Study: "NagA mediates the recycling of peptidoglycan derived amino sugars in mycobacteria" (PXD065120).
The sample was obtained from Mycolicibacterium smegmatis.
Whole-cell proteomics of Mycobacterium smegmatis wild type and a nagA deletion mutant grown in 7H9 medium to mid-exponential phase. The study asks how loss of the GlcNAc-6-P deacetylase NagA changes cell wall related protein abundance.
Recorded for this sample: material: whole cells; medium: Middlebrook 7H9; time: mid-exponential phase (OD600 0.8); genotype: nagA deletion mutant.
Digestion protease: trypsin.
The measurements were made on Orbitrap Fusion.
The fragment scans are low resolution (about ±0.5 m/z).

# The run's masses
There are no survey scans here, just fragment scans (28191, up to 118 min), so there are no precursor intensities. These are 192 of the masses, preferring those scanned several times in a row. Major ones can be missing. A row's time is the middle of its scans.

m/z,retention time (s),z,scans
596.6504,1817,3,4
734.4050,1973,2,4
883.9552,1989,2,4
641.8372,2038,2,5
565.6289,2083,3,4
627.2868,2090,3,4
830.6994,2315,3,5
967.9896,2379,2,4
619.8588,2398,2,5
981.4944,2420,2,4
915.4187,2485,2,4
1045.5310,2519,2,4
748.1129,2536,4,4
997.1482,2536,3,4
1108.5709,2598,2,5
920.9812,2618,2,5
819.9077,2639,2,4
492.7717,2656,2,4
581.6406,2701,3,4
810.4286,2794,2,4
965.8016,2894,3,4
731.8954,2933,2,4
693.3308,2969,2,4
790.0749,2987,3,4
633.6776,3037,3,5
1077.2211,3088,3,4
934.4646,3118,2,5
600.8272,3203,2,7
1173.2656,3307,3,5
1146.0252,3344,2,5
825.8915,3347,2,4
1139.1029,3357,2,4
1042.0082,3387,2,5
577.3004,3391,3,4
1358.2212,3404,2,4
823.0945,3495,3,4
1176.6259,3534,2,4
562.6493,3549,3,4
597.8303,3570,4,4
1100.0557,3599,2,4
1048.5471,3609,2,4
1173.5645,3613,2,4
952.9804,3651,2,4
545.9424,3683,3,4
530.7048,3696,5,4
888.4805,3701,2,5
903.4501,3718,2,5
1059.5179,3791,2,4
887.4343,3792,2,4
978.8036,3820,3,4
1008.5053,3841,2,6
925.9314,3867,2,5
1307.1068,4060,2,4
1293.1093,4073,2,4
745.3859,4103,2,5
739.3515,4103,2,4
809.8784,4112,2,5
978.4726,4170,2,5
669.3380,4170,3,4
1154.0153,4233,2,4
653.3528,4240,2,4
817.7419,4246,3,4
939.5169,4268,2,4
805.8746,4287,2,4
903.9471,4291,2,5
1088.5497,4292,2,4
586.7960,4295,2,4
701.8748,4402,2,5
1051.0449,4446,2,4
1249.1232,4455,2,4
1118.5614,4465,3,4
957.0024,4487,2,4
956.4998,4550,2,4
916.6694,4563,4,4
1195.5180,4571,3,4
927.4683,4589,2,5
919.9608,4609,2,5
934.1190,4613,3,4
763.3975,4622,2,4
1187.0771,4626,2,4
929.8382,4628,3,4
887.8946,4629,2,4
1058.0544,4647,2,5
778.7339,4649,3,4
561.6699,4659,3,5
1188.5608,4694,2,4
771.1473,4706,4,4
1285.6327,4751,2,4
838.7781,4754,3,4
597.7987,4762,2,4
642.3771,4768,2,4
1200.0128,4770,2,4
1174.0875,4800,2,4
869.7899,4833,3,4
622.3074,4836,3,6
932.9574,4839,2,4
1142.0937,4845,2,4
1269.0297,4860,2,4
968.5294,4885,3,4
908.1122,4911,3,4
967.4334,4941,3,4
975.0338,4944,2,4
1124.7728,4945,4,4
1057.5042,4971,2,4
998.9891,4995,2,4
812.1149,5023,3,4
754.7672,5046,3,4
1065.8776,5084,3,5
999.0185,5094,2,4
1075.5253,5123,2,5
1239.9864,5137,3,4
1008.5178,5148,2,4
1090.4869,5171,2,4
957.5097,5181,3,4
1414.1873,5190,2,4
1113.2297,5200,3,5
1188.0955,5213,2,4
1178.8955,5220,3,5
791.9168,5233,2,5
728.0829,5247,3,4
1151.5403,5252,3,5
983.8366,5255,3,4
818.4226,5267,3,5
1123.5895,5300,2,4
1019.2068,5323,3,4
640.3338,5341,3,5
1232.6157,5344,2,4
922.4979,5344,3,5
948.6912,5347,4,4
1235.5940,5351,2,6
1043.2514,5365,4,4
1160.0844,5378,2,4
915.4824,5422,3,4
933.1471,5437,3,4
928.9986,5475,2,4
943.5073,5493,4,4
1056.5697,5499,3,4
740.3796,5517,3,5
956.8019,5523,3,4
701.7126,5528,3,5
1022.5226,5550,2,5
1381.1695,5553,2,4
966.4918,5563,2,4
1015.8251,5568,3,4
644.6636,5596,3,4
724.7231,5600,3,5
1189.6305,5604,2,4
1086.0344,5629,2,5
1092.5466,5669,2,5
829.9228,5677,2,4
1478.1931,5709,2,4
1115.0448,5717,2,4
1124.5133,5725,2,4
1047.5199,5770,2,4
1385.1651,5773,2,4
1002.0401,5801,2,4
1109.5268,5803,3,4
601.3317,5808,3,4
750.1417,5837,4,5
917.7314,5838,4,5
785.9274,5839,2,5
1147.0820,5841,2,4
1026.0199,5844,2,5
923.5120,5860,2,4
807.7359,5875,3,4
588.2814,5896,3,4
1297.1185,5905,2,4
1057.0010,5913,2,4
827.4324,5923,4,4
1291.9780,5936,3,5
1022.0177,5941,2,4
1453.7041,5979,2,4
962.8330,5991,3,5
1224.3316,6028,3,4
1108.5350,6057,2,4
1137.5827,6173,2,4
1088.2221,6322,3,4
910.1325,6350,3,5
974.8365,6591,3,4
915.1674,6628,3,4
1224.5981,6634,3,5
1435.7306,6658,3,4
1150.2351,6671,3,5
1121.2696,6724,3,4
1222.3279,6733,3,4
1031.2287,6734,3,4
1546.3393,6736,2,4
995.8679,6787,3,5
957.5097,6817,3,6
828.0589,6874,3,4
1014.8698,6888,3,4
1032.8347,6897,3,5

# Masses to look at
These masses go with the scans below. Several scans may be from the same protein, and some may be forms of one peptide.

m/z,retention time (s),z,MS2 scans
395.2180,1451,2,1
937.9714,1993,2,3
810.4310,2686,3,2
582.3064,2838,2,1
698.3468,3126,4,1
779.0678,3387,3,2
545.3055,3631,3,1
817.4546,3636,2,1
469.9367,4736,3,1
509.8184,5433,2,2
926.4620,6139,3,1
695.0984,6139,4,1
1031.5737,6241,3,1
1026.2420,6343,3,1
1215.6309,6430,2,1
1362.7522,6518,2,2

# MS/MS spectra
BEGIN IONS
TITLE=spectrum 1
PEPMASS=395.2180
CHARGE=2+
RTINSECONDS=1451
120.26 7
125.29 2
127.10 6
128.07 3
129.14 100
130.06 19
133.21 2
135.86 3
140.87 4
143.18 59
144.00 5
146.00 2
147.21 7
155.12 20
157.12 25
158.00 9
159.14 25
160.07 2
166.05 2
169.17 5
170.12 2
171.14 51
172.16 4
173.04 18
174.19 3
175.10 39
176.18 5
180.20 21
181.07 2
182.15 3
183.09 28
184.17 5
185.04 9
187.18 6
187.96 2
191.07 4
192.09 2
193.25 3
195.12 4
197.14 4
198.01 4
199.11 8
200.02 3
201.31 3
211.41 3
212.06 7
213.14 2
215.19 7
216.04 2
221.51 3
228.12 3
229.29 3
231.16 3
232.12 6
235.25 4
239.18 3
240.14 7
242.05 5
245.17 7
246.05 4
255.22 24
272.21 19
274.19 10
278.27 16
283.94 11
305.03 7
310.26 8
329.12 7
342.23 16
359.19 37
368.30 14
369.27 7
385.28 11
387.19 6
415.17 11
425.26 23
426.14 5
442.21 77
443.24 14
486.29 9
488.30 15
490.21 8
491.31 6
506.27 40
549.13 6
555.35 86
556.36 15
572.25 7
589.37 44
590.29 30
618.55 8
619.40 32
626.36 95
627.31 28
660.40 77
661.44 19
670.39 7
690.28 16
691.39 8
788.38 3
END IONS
Best match: VALM[Oxidation]SPR
Confidence: confident
Other candidates: none
Fragment annotation:
- a2, 143.18
- y1-H2O, 157.12
- b2, 171.14
- y1, 175.10
- y2-NH3, 255.22
- y2, 272.21
- y3-NH3, 342.23
- y3, 359.19
- y4-H2O, 488.30
- y4, 506.27
- y5, 619.40
- y6, 690.28
- y6 M+1, 691.39

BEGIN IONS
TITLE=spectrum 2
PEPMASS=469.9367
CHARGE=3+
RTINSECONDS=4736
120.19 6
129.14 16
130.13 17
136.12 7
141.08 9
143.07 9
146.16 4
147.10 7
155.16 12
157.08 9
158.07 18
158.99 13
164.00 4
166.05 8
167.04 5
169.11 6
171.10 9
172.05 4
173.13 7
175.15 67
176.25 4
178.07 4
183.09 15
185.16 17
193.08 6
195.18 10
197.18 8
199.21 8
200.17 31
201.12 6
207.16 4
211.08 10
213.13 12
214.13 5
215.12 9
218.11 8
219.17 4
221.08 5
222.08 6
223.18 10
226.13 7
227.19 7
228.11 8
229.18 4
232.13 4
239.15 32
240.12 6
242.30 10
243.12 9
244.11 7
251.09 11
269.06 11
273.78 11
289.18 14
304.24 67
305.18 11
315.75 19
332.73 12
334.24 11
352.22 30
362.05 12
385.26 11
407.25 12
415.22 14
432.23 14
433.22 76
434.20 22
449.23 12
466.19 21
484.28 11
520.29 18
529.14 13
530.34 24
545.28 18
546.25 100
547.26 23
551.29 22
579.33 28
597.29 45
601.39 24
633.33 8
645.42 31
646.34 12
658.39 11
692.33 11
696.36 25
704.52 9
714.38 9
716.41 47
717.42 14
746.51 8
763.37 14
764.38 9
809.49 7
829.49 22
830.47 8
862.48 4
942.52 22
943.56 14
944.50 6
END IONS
Best match: NLTHLIAVLEER
Confidence: confident
Other candidates: none
Fragment annotation:
- y1-H2O, 157.08
- y1-NH3, 158.07
- y1, 175.15
- a2, 200.17
- b2-NH3, 211.08
- b2, 228.11
- y4++, 273.78
- y2, 304.24
- y7++ or y3-H2O, 415.22
- b8++ or y11+++, 432.23
- y3, 433.22
- y3 M+1, 434.20
- b4-NH3, 449.23
- b4, 466.19
- y4, 546.25
- y4 M+1, 547.26
- a5, 551.29
- b5, 579.33
- y5, 645.42
- y5 M+1, 646.34
- b6, 692.33
- y6, 716.41
- y6 M+1, 717.42
- b7, 763.37
- y7, 829.49
- y7 M+1, 830.47
- b8, 862.48
- y8, 942.52
- y8 M+1, 943.56

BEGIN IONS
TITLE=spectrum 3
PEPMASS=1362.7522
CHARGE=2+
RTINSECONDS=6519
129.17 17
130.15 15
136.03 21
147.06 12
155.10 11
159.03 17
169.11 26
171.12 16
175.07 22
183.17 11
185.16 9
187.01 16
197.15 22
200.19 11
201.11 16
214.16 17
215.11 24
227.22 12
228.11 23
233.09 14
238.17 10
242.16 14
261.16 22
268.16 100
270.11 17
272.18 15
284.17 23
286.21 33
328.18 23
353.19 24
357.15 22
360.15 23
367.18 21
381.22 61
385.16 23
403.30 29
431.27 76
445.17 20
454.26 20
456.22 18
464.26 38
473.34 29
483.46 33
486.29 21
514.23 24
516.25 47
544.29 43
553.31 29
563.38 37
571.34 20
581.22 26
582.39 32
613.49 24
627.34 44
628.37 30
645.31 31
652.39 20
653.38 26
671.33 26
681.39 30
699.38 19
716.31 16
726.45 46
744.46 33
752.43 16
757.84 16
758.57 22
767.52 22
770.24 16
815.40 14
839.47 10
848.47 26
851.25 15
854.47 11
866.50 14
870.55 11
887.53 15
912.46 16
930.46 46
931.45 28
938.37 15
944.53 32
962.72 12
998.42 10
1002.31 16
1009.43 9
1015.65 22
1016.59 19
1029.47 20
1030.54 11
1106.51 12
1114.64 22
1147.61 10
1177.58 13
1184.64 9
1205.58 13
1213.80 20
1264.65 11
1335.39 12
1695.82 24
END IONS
Best match: YPVALTVADVPWAQVVAGEATLGAVVK
Confidence: confident
Other candidates: none
Fragment annotation:
- y1-H2O, 129.17
- y1, 147.06
- imm(W), 159.03
- a2, 233.09
- b2, 261.16
- y3-NH3, 328.18
- b3, 360.15
- a4, 403.30
- b4, 431.27
- y5-NH3, 456.22
- y5, 473.34
- a5, 516.25
- b5, 544.29
- b6-H2O, 627.34
- b6, 645.31
- y14++, 671.33
- b7-H2O, 726.45
- b7, 744.46
- y8, 758.57
- b8, 815.40
- y17++, 848.47
- y9, 887.53
- b9-H2O, 912.46
- b9, 930.46
- b9 M+1, 931.45
- y10, 944.53
- y11, 1015.65
- b10, 1029.47
- b10 M+1, 1030.54
- y12, 1114.64
- y23++, 1147.61
- y13, 1213.80
- y17, 1695.82

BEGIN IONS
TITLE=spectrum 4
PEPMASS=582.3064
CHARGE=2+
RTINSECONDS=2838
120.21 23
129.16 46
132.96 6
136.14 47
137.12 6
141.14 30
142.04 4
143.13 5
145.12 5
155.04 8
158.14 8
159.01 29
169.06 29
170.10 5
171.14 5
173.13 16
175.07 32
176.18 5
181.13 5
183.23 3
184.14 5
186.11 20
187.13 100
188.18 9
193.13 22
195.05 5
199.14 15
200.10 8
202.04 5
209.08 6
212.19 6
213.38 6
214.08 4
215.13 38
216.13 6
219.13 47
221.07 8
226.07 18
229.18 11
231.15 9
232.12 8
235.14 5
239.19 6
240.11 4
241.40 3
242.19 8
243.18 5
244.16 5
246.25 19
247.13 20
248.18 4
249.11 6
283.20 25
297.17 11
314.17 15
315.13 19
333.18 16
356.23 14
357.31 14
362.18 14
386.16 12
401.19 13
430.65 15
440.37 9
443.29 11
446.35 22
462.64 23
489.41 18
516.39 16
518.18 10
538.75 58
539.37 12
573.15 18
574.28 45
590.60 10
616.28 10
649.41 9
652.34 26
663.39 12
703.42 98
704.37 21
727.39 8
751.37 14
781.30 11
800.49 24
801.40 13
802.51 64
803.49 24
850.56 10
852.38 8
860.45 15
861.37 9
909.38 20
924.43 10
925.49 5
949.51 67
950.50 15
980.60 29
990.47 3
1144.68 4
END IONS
Best match: DVFVEQTVAR
Confidence: confident
Other candidates: none
Fragment annotation:
- imm(F), 120.21
- y1-NH3, 158.14
- y1, 175.07
- a2, 187.13
- b2, 215.13
- y2-NH3, 229.18
- y2, 246.25
- b3, 362.18
- b4-H2O, 443.29
- y4, 446.35
- y5, 574.28
- y6, 703.42
- y6 M+1, 704.37
- y7, 802.51
- y7 M+1, 803.49
- y8, 949.51
- y8 M+1, 950.50

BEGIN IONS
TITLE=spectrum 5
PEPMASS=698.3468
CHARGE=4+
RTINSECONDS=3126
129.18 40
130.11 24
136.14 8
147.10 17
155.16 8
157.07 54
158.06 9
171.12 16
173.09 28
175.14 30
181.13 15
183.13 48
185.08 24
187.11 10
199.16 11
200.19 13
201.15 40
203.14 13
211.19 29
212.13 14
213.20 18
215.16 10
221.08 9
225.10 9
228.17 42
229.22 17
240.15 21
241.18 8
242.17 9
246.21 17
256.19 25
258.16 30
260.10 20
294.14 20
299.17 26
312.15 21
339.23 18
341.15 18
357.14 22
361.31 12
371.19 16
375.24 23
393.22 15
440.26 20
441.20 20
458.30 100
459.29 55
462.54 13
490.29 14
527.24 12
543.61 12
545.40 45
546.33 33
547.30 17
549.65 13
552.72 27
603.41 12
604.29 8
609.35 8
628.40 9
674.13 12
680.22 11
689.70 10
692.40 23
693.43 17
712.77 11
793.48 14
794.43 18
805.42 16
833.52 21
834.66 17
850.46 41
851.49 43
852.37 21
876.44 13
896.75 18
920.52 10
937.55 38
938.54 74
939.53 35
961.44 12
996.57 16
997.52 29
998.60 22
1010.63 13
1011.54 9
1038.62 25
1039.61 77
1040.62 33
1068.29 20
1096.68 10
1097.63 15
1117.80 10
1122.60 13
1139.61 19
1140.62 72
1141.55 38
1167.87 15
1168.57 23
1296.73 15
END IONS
Best match: SGTPITVDVEGHGRHEELASDIDLSR
Confidence: probable
Other candidates: none
Fragment annotation:
- y1-H2O, 157.07
- y1, 175.14
- b3-H2O, 228.17
- b3, 246.21
- y3, 375.24
- y4, 490.29
- y5, 603.41
- y7, 805.42
- y8, 876.44
- y16++, 896.75
- y18++, 1010.63
- y19++, 1068.29
- y20++, 1117.80

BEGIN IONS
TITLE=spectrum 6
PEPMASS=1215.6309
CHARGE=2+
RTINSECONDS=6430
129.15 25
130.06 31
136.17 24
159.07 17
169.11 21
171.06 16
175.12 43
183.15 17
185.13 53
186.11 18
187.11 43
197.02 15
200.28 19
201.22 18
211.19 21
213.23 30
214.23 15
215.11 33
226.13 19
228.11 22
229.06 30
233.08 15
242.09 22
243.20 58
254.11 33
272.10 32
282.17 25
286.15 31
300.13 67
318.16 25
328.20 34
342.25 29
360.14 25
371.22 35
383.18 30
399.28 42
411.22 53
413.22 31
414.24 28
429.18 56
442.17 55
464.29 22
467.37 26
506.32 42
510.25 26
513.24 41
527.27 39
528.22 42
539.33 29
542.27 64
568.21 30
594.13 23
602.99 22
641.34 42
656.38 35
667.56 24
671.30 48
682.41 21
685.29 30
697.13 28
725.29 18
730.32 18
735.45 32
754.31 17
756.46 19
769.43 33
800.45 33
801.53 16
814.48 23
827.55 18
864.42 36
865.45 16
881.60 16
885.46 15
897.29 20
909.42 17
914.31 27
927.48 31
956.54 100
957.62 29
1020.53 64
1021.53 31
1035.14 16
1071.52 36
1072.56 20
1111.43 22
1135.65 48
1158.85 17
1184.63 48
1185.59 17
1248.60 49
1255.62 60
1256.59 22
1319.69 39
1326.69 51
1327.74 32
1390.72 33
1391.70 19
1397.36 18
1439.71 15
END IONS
Best match: IELGEVQSALAALDGVESAAAIM[Oxidation]R
Confidence: confident
Other candidates: none
Fragment annotation:
- y1, 175.12
- a2, 215.11
- b2, 243.20
- a3, 328.20
- b4, 413.22
- y4, 506.32
- b5, 542.27
- b6, 641.34
- y7, 735.45
- b7, 769.43
- y8, 864.42
- y8 M+1, 865.45
- b9-H2O, 909.42
- b9, 927.48
- y10, 1020.53
- y10 M+1, 1021.53
- y11, 1135.65
- y12, 1248.60
- y13, 1319.69
- y14, 1390.72
- y14 M+1, 1391.70

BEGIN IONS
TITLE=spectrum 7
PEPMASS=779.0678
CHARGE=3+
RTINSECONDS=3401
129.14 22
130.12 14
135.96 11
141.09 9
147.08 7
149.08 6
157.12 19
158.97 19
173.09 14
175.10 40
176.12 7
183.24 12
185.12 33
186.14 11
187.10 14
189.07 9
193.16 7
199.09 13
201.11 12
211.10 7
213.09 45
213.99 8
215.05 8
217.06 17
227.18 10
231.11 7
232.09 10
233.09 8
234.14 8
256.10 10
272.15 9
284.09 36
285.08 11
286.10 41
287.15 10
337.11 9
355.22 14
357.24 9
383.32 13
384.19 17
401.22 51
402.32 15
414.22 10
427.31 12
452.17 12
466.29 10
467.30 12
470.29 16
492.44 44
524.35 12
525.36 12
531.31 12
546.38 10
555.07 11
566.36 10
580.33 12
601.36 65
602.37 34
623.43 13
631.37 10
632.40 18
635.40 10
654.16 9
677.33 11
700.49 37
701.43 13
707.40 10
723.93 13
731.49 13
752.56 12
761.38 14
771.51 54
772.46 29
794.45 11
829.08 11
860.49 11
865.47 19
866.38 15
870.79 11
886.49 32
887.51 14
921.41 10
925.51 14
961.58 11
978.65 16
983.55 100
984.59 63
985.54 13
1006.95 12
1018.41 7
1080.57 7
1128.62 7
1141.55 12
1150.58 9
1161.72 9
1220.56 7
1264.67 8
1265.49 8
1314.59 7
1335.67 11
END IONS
Best match: LATIGNHSALSESAPDAVSIPER
Confidence: confident
Other candidates: none
Fragment annotation:
- a2 or y1-H2O, 157.12
- y1, 175.10
- b2, 185.12
- y3++, 201.11
- y3-NH3, 384.19
- y3, 401.22
- y3 M+1, 402.32
- y9++, 492.44
- b11-H2O++, 524.35
- y5, 601.36
- y5 M+1, 602.37
- b13-H2O++, 632.40
- b14++, 677.33
- y6, 700.49
- y6 M+1, 701.43
- b7, 707.40
- y7, 771.51
- y7 M+1, 772.46
- b8, 794.45
- b9, 865.47
- y8, 886.49
- y8 M+1, 887.51
- b10-NH3, 961.58
- b10, 978.65
- y9, 983.55
- y9 M+1, 984.59
- y11, 1141.55
- b13-NH3, 1264.67
- b13-NH3 M+1, 1265.49

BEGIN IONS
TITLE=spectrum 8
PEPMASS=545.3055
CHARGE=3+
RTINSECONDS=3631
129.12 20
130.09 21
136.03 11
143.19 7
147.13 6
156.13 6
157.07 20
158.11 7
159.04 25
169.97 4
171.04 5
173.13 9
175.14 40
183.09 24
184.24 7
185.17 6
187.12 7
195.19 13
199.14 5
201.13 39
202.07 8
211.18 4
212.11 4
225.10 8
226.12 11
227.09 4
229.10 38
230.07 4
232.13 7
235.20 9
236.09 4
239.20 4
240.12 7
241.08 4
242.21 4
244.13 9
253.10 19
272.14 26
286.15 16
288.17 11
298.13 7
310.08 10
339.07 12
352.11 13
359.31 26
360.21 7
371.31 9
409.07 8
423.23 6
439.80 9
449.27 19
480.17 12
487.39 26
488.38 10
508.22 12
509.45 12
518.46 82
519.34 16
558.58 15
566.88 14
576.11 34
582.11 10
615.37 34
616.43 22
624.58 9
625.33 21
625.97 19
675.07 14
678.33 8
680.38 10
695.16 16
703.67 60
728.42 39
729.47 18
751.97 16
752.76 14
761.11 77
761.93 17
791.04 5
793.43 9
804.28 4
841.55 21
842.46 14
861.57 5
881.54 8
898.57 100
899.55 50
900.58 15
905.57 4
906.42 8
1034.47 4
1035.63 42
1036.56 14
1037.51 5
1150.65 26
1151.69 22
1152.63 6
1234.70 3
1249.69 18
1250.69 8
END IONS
Best match: IDGVVDHGLLQQAIR
Confidence: confident
Other candidates: none
Fragment annotation:
- y1, 175.14
- a2, 201.13
- b2-H2O, 211.18
- b2, 229.10
- y4++, 244.13
- b3, 286.15
- y2, 288.17
- y3, 359.31
- y3 M+1, 360.21
- y4, 487.39
- y4 M+1, 488.38
- y9++, 518.46
- y10-H2O++, 566.88
- y10++, 576.11
- y5, 615.37
- y11++, 625.33
- y12++, 675.07
- y13++, 703.67
- y6, 728.42
- y6 M+1, 729.47
- y14-H2O++, 751.97
- y14++, 761.11
- b8, 793.43
- y7, 841.55
- y7 M+1, 842.46
- y8-NH3, 881.54
- y8, 898.57
- y8 M+1, 899.55
- b9, 906.42
- y9, 1035.63
- y9 M+1, 1036.56
- y10, 1150.65
- y10 M+1, 1151.69
- y11, 1249.69
- y11 M+1, 1250.69

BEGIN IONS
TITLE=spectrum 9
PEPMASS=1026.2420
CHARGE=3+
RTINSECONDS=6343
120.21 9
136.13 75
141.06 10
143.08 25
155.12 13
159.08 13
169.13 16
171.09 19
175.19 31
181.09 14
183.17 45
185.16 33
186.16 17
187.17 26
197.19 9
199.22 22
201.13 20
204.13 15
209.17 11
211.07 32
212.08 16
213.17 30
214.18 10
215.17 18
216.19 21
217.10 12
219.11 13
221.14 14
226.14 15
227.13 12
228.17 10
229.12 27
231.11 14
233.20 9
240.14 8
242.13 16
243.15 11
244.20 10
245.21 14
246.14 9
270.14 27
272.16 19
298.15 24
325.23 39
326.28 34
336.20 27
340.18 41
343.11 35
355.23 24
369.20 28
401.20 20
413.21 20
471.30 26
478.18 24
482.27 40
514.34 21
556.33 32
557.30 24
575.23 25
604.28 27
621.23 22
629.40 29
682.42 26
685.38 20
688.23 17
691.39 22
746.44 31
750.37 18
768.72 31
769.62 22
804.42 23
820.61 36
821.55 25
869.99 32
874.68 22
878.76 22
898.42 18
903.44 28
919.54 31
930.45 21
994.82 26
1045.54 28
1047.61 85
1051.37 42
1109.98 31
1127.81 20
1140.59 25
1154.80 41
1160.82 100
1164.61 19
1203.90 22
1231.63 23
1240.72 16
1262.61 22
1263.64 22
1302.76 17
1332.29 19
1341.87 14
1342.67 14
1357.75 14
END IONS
Best match: AELADRLPPYMVPTAIVVLPALPLTSSNK
Confidence: probable
Other candidates: none
Fragment annotation:
- imm(Y), 136.13
- b2-H2O, 183.17
- b2, 201.13
- y6++, 325.23
- b9++ or b5-H2O, 482.27
- b11++, 629.40
- y7, 746.44
- b16++, 869.99
- y25+++, 898.42
- b17++, 919.54
- y9, 930.45
- b21++, 1109.98
- y11, 1140.59
- y22++, 1154.80

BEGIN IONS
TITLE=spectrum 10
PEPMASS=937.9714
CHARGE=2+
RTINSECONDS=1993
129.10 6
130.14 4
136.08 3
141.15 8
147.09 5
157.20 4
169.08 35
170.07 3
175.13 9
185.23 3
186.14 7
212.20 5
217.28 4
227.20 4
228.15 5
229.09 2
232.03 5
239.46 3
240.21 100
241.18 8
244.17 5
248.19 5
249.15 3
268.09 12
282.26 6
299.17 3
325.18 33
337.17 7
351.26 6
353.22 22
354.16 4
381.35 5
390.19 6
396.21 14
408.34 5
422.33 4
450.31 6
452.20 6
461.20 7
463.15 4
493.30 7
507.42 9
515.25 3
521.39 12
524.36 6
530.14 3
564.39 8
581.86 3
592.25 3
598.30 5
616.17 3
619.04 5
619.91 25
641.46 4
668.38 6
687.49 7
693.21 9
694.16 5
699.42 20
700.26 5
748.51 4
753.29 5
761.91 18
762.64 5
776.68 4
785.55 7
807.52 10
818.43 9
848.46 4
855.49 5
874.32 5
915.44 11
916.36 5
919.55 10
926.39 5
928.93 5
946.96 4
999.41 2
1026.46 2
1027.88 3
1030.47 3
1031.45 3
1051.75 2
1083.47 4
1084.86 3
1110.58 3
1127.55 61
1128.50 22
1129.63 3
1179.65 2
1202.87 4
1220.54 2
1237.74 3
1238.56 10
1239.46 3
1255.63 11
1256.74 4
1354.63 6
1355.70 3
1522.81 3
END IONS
Best match: PAALPAVQPDTDTHASAGR
Confidence: confident
Other candidates: none
Fragment annotation:
- a2, 141.15
- y1-H2O, 157.20
- b2, 169.08
- y1, 175.13
- a3, 212.20
- y2, 232.03
- b3, 240.21
- a4, 325.18
- b4, 353.22
- b4 M+1, 354.16
- y4, 390.19
- a5, 422.33
- b5, 450.31
- y5, 461.20
- a6, 493.30
- b6, 521.39
- y11++, 564.39
- y6, 598.30
- y7, 699.42
- y7 M+1, 700.26
- b8, 748.51
- y15++, 761.91
- y16++, 818.43
- y9, 915.44
- y9 M+1, 916.36
- y10, 1030.47
- y11-NH3, 1110.58
- y11, 1127.55
- y11 M+1, 1128.50
- y12-NH3, 1238.56
- y12-NH3 M+1, 1239.46
- y12, 1255.63
- y12 M+1, 1256.74
- y13, 1354.63
- y13 M+1, 1355.70
- y15, 1522.81

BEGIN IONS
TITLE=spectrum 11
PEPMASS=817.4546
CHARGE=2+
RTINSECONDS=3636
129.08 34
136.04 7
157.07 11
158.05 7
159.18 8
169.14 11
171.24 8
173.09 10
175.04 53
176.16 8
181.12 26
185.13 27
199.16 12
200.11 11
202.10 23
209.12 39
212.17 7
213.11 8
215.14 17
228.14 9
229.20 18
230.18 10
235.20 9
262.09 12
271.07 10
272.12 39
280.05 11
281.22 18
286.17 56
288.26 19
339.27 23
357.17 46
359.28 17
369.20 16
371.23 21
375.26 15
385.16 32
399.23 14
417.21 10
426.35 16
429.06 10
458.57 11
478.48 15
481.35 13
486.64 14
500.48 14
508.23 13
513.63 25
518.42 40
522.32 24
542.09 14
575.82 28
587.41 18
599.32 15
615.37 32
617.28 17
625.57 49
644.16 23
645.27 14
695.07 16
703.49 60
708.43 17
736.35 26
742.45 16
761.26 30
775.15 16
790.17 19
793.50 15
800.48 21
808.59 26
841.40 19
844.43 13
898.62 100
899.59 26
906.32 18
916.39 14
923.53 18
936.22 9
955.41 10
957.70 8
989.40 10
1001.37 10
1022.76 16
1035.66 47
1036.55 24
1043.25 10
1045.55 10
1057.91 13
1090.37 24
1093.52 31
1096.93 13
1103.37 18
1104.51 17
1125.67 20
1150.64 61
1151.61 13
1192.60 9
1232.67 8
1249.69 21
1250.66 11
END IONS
Same neutral mass as scan 8, at another charge and at about the same time. The peaks in common include scan 8's y9, y9++, y10, y10++, y11, y11++, y13++ and y14++.
Best match: IDGVVDHGLLQQAIR
Confidence: confident
Other candidates: none
Fragment annotation:
- y1-H2O, 157.07
- y1, 175.04
- b2-NH3, 212.17
- b2, 229.20
- b3, 286.17
- y2, 288.26
- y3, 359.28
- b4, 385.16
- y9++, 518.42
- y10++, 575.82
- b6, 599.32
- y5, 615.37
- y11++, 625.57
- y13++, 703.49
- b7, 736.35
- y14++, 761.26
- b8, 793.50
- p-H2O++, 808.59
- y7, 841.40
- y8, 898.62
- y8 M+1, 899.59
- y9, 1035.66
- y9 M+1, 1036.55
- y10, 1150.64
- y10 M+1, 1151.61
- y11-NH3, 1232.67
- y11, 1249.69
- y11 M+1, 1250.66

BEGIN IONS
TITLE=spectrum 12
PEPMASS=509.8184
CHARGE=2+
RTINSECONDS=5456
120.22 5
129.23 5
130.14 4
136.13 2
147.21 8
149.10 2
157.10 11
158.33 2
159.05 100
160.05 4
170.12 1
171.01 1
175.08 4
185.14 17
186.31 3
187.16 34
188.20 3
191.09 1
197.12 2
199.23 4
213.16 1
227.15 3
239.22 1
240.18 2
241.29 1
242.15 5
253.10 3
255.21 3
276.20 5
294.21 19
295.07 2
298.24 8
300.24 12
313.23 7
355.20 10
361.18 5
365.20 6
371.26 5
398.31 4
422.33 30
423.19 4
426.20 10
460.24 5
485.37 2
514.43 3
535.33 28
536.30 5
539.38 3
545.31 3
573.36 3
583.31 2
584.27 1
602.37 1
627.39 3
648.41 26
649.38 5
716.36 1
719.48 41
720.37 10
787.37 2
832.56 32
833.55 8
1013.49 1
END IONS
Best match: SVIAILGAFK
Confidence: confident
Other candidates: none
Fragment annotation:
- imm(F), 120.22
- y1-H2O, 129.23
- y1, 147.21
- a2, 159.05
- b2, 187.16
- y2-H2O, 276.20
- y2, 294.21
- b3, 300.24
- y3, 365.20
- b4, 371.26
- y4, 422.33
- y4 M+1, 423.19
- y5, 535.33
- y5 M+1, 536.30
- y6, 648.41
- y6 M+1, 649.38
- y7, 719.48
- y7 M+1, 720.37
- y8, 832.56
- y8 M+1, 833.55

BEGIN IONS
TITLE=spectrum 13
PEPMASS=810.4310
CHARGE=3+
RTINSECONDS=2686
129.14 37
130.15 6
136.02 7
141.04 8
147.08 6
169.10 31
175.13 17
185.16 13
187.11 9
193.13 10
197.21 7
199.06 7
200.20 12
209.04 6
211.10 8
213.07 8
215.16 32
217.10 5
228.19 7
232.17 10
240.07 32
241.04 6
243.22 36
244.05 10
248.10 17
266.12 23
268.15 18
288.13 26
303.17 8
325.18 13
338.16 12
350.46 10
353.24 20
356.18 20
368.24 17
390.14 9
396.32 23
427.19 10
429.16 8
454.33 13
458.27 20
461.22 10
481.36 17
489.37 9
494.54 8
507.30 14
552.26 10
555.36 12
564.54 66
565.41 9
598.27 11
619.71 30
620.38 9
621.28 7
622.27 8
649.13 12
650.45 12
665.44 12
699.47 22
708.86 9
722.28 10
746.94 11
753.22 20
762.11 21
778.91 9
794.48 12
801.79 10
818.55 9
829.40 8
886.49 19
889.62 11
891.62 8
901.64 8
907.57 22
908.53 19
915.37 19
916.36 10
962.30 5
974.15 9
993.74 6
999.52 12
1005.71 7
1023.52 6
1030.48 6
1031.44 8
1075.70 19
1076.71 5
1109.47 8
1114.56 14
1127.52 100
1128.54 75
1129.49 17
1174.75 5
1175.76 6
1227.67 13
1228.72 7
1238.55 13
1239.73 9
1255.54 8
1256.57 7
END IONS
Relative to scan 10, the neutral mass is about 554.34 Da heavier. The peaks in common include scan 10's y7, y9, y10, y11, y11++, y12, y15++ and y16++. Moved by the same mass: that scan's b3 to 794.48 (b8 here), b4 to 907.57 (b9 here), b6 to 1075.70 (b11 here).
Best match: EILAKPAALPAVQPDTDTHASAGR
Confidence: confident
Other candidates: none
Fragment annotation:
- y1, 175.13
- a2, 215.16
- y2, 232.17
- b2, 243.22
- y3, 303.17
- b3, 356.18
- y4, 390.14
- b4, 427.19
- b9++, 454.33
- y9++, 458.27
- y5, 461.22
- b5, 555.36
- y11++, 564.54
- y6, 598.27
- y7, 699.47
- y15++, 762.11
- b8, 794.48
- y16++, 818.55
- y18++ or b9-H2O, 889.62
- b9, 907.57
- y9, 915.37
- y9 M+1, 916.36
- y10, 1030.48
- b11, 1075.70
- b11 M+1, 1076.71
- y11-H2O, 1109.47
- y11, 1127.52
- y11 M+1, 1128.54
- b12, 1174.75
- y12-NH3, 1238.55
- y12-NH3 M+1, 1239.73
- y12, 1255.54
- y12 M+1, 1256.57

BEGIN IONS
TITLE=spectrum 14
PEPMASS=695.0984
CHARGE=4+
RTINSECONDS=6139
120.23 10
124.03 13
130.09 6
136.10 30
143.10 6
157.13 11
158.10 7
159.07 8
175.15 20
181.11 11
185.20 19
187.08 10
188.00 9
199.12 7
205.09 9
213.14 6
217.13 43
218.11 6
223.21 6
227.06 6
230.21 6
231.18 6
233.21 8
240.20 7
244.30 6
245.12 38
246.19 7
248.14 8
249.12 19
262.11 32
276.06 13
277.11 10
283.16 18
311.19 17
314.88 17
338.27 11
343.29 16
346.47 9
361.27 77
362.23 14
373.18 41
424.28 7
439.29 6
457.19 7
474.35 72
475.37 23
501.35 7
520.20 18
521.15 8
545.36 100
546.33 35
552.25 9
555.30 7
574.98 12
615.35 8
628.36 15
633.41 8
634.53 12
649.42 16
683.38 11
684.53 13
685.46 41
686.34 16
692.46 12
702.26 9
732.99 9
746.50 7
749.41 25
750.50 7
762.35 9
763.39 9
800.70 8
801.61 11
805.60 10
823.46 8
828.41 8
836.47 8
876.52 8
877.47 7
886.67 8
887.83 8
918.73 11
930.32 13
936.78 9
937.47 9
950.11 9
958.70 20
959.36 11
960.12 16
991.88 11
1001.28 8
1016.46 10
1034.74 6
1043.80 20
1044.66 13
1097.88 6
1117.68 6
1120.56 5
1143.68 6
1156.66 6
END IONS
Best match: DEQFYLFGLGHHISVDGLGM[Oxidation]ALVSR
Confidence: confident
Other candidates: none
Fragment annotation:
- imm(F), 120.23
- imm(Y), 136.10
- y1-H2O, 157.13
- y1, 175.15
- y3++, 181.11
- a2, 217.13
- b2-H2O, 227.06
- b2, 245.12
- y2, 262.11
- y3, 361.27
- y3 M+1, 362.23
- b3, 373.18
- y4, 474.35
- y4 M+1, 475.37
- b4, 520.20
- b4 M+1, 521.15
- y5, 545.36
- y5 M+1, 546.33
- b5, 683.38
- y6, 692.46
- y7, 749.41
- y7 M+1, 750.50
- b17++, 958.70
- y19++, 991.88
- b19++, 1043.80
- b21-H2O++, 1143.68

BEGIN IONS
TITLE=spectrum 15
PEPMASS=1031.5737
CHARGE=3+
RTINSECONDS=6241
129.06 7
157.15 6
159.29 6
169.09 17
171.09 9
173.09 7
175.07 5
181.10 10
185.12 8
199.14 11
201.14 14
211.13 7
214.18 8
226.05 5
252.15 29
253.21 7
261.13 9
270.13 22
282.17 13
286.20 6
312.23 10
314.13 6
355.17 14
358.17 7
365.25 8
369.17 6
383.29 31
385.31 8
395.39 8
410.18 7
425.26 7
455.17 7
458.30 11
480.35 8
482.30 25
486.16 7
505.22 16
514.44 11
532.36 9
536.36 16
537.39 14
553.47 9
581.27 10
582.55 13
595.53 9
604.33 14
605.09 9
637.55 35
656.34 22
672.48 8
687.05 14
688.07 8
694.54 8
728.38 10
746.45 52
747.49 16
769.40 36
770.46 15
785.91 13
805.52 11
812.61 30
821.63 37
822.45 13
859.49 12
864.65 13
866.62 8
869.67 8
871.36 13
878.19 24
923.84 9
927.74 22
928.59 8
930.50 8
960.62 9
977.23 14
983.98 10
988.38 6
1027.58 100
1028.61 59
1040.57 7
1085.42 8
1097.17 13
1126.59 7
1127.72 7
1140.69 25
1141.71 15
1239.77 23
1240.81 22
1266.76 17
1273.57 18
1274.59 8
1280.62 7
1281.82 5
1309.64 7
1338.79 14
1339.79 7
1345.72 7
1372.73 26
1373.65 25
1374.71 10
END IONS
Compared with scan 9, the neutral mass is about 16.00 Da heavier. Recurring here: that scan's b2, y7, y9 and y11. Shifted by that mass, divided by the ion's charge: that scan's b11++ to 637.55, b16++ to 878.19, b17++ to 927.74.
Best match: AELADRLPPYM[Oxidation]VPTAIVVLPALPLTSSNK
Confidence: confident
Other candidates: none
Fragment annotation:
- y1-H2O, 129.06
- a2, 173.09
- b2, 201.14
- y2, 261.13
- a3, 286.20
- b3, 314.13
- b4 or b7++, 385.31
- b9++ or b5-H2O, 482.30
- y10++, 514.44
- y5, 536.36
- b11++, 637.55
- b6, 656.34
- b12++, 687.05
- y7-H2O, 728.38
- y7, 746.45
- y7 M+1, 747.49
- b7, 769.40
- b7 M+1, 770.46
- b14++, 785.91
- y16++ or b15-H2O++, 812.61
- b15++, 821.63
- y8, 859.49
- b8, 866.62
- b16++, 878.19
- b17++, 927.74
- y9, 930.50
- b18++, 977.23
- y19++, 983.98
- y10, 1027.58
- y10 M+1, 1028.61
- b10, 1126.59
- y11, 1140.69
- y11 M+1, 1141.71
- y12, 1239.77
- y12 M+1, 1240.81
- b11, 1273.57
- b11 M+1, 1274.59
- y13, 1338.79
- y13 M+1, 1339.79
- b12, 1372.73
- b12 M+1, 1373.65

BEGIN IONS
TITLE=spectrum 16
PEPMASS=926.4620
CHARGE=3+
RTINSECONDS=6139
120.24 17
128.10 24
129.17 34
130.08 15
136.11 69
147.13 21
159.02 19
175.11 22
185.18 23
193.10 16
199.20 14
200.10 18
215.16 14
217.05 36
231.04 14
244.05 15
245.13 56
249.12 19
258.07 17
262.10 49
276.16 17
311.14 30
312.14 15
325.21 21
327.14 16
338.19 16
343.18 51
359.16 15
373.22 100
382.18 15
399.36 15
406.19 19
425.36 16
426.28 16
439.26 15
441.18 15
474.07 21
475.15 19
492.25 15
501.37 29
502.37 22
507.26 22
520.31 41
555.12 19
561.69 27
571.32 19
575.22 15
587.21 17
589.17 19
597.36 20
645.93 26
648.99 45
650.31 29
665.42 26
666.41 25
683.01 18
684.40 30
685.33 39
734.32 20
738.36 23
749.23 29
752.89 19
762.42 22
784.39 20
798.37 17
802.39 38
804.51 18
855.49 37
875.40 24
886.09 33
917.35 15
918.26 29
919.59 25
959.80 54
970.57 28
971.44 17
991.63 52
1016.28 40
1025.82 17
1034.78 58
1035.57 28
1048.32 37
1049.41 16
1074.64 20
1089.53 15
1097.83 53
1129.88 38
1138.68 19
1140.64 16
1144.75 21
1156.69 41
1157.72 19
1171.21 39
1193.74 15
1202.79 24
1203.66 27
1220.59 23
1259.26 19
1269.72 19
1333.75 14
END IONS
Same neutral mass as scan 14, in a different charge state and at about the same time. Recurring here: that scan's b2, b3, b4, y1, y2 and y19++.
Best match: DEQFYLFGLGHHISVDGLGM[Oxidation]ALVSR
Confidence: confident
Other candidates: none
Fragment annotation:
- imm(F), 120.24
- imm(Y), 136.11
- y1, 175.11
- a2, 217.05
- b2, 245.13
- y2, 262.10
- b3, 373.22
- a4, 492.25
- b4, 520.31
- y15++, 804.51
- y18++, 918.26
- y9, 919.59
- y19++, 991.63
- y10 or b19-H2O++, 1034.78
- y20++, 1048.32
- y21++, 1129.88
- y13, 1333.75

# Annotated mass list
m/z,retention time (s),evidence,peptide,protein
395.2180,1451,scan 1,VALM[Oxidation]SPR,mps1
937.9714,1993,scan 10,PAALPAVQPDTDTHASAGR,mps1
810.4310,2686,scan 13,EILAKPAALPAVQPDTDTHASAGR,mps1
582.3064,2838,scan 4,DVFVEQTVAR,mps1
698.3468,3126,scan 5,SGTPITVDVEGHGRHEELASDIDLSR,mps1
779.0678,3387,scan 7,LATIGNHSALSESAPDAVSIPER,mps1
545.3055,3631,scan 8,IDGVVDHGLLQQAIR,mps1
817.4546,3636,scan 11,IDGVVDHGLLQQAIR,mps1
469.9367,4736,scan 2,NLTHLIAVLEER,mps1
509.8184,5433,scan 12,SVIAILGAFK,mps1
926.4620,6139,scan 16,DEQFYLFGLGHHISVDGLGM[Oxidation]ALVSR,mps1
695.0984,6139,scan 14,DEQFYLFGLGHHISVDGLGM[Oxidation]ALVSR,mps1
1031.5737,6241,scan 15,AELADRLPPYM[Oxidation]VPTAIVVLPALPLTSSNK,mps1
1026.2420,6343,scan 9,AELADRLPPYMVPTAIVVLPALPLTSSNK,mps1
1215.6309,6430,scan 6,IELGEVQSALAALDGVESAAAIM[Oxidation]R,mps1
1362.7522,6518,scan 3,YPVALTVADVPWAQVVAGEATLGAVVK,mps1

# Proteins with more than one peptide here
- Scans 1, 2, 3, 4, 5, 6, 7, 8, 9, 10, 11, 12, 13, 14, 15 and 16: 13 peptides of Non-ribosomal peptide synthetase (mps1, Q3L892). These scans cover residues 38-52, 127-151, 442-464, 512-518, 522-531, 623-634, 854-877, 901-929, 1005-1014, 1217-1240, 1284-1309 and 1318-1344 of its 3431 residues.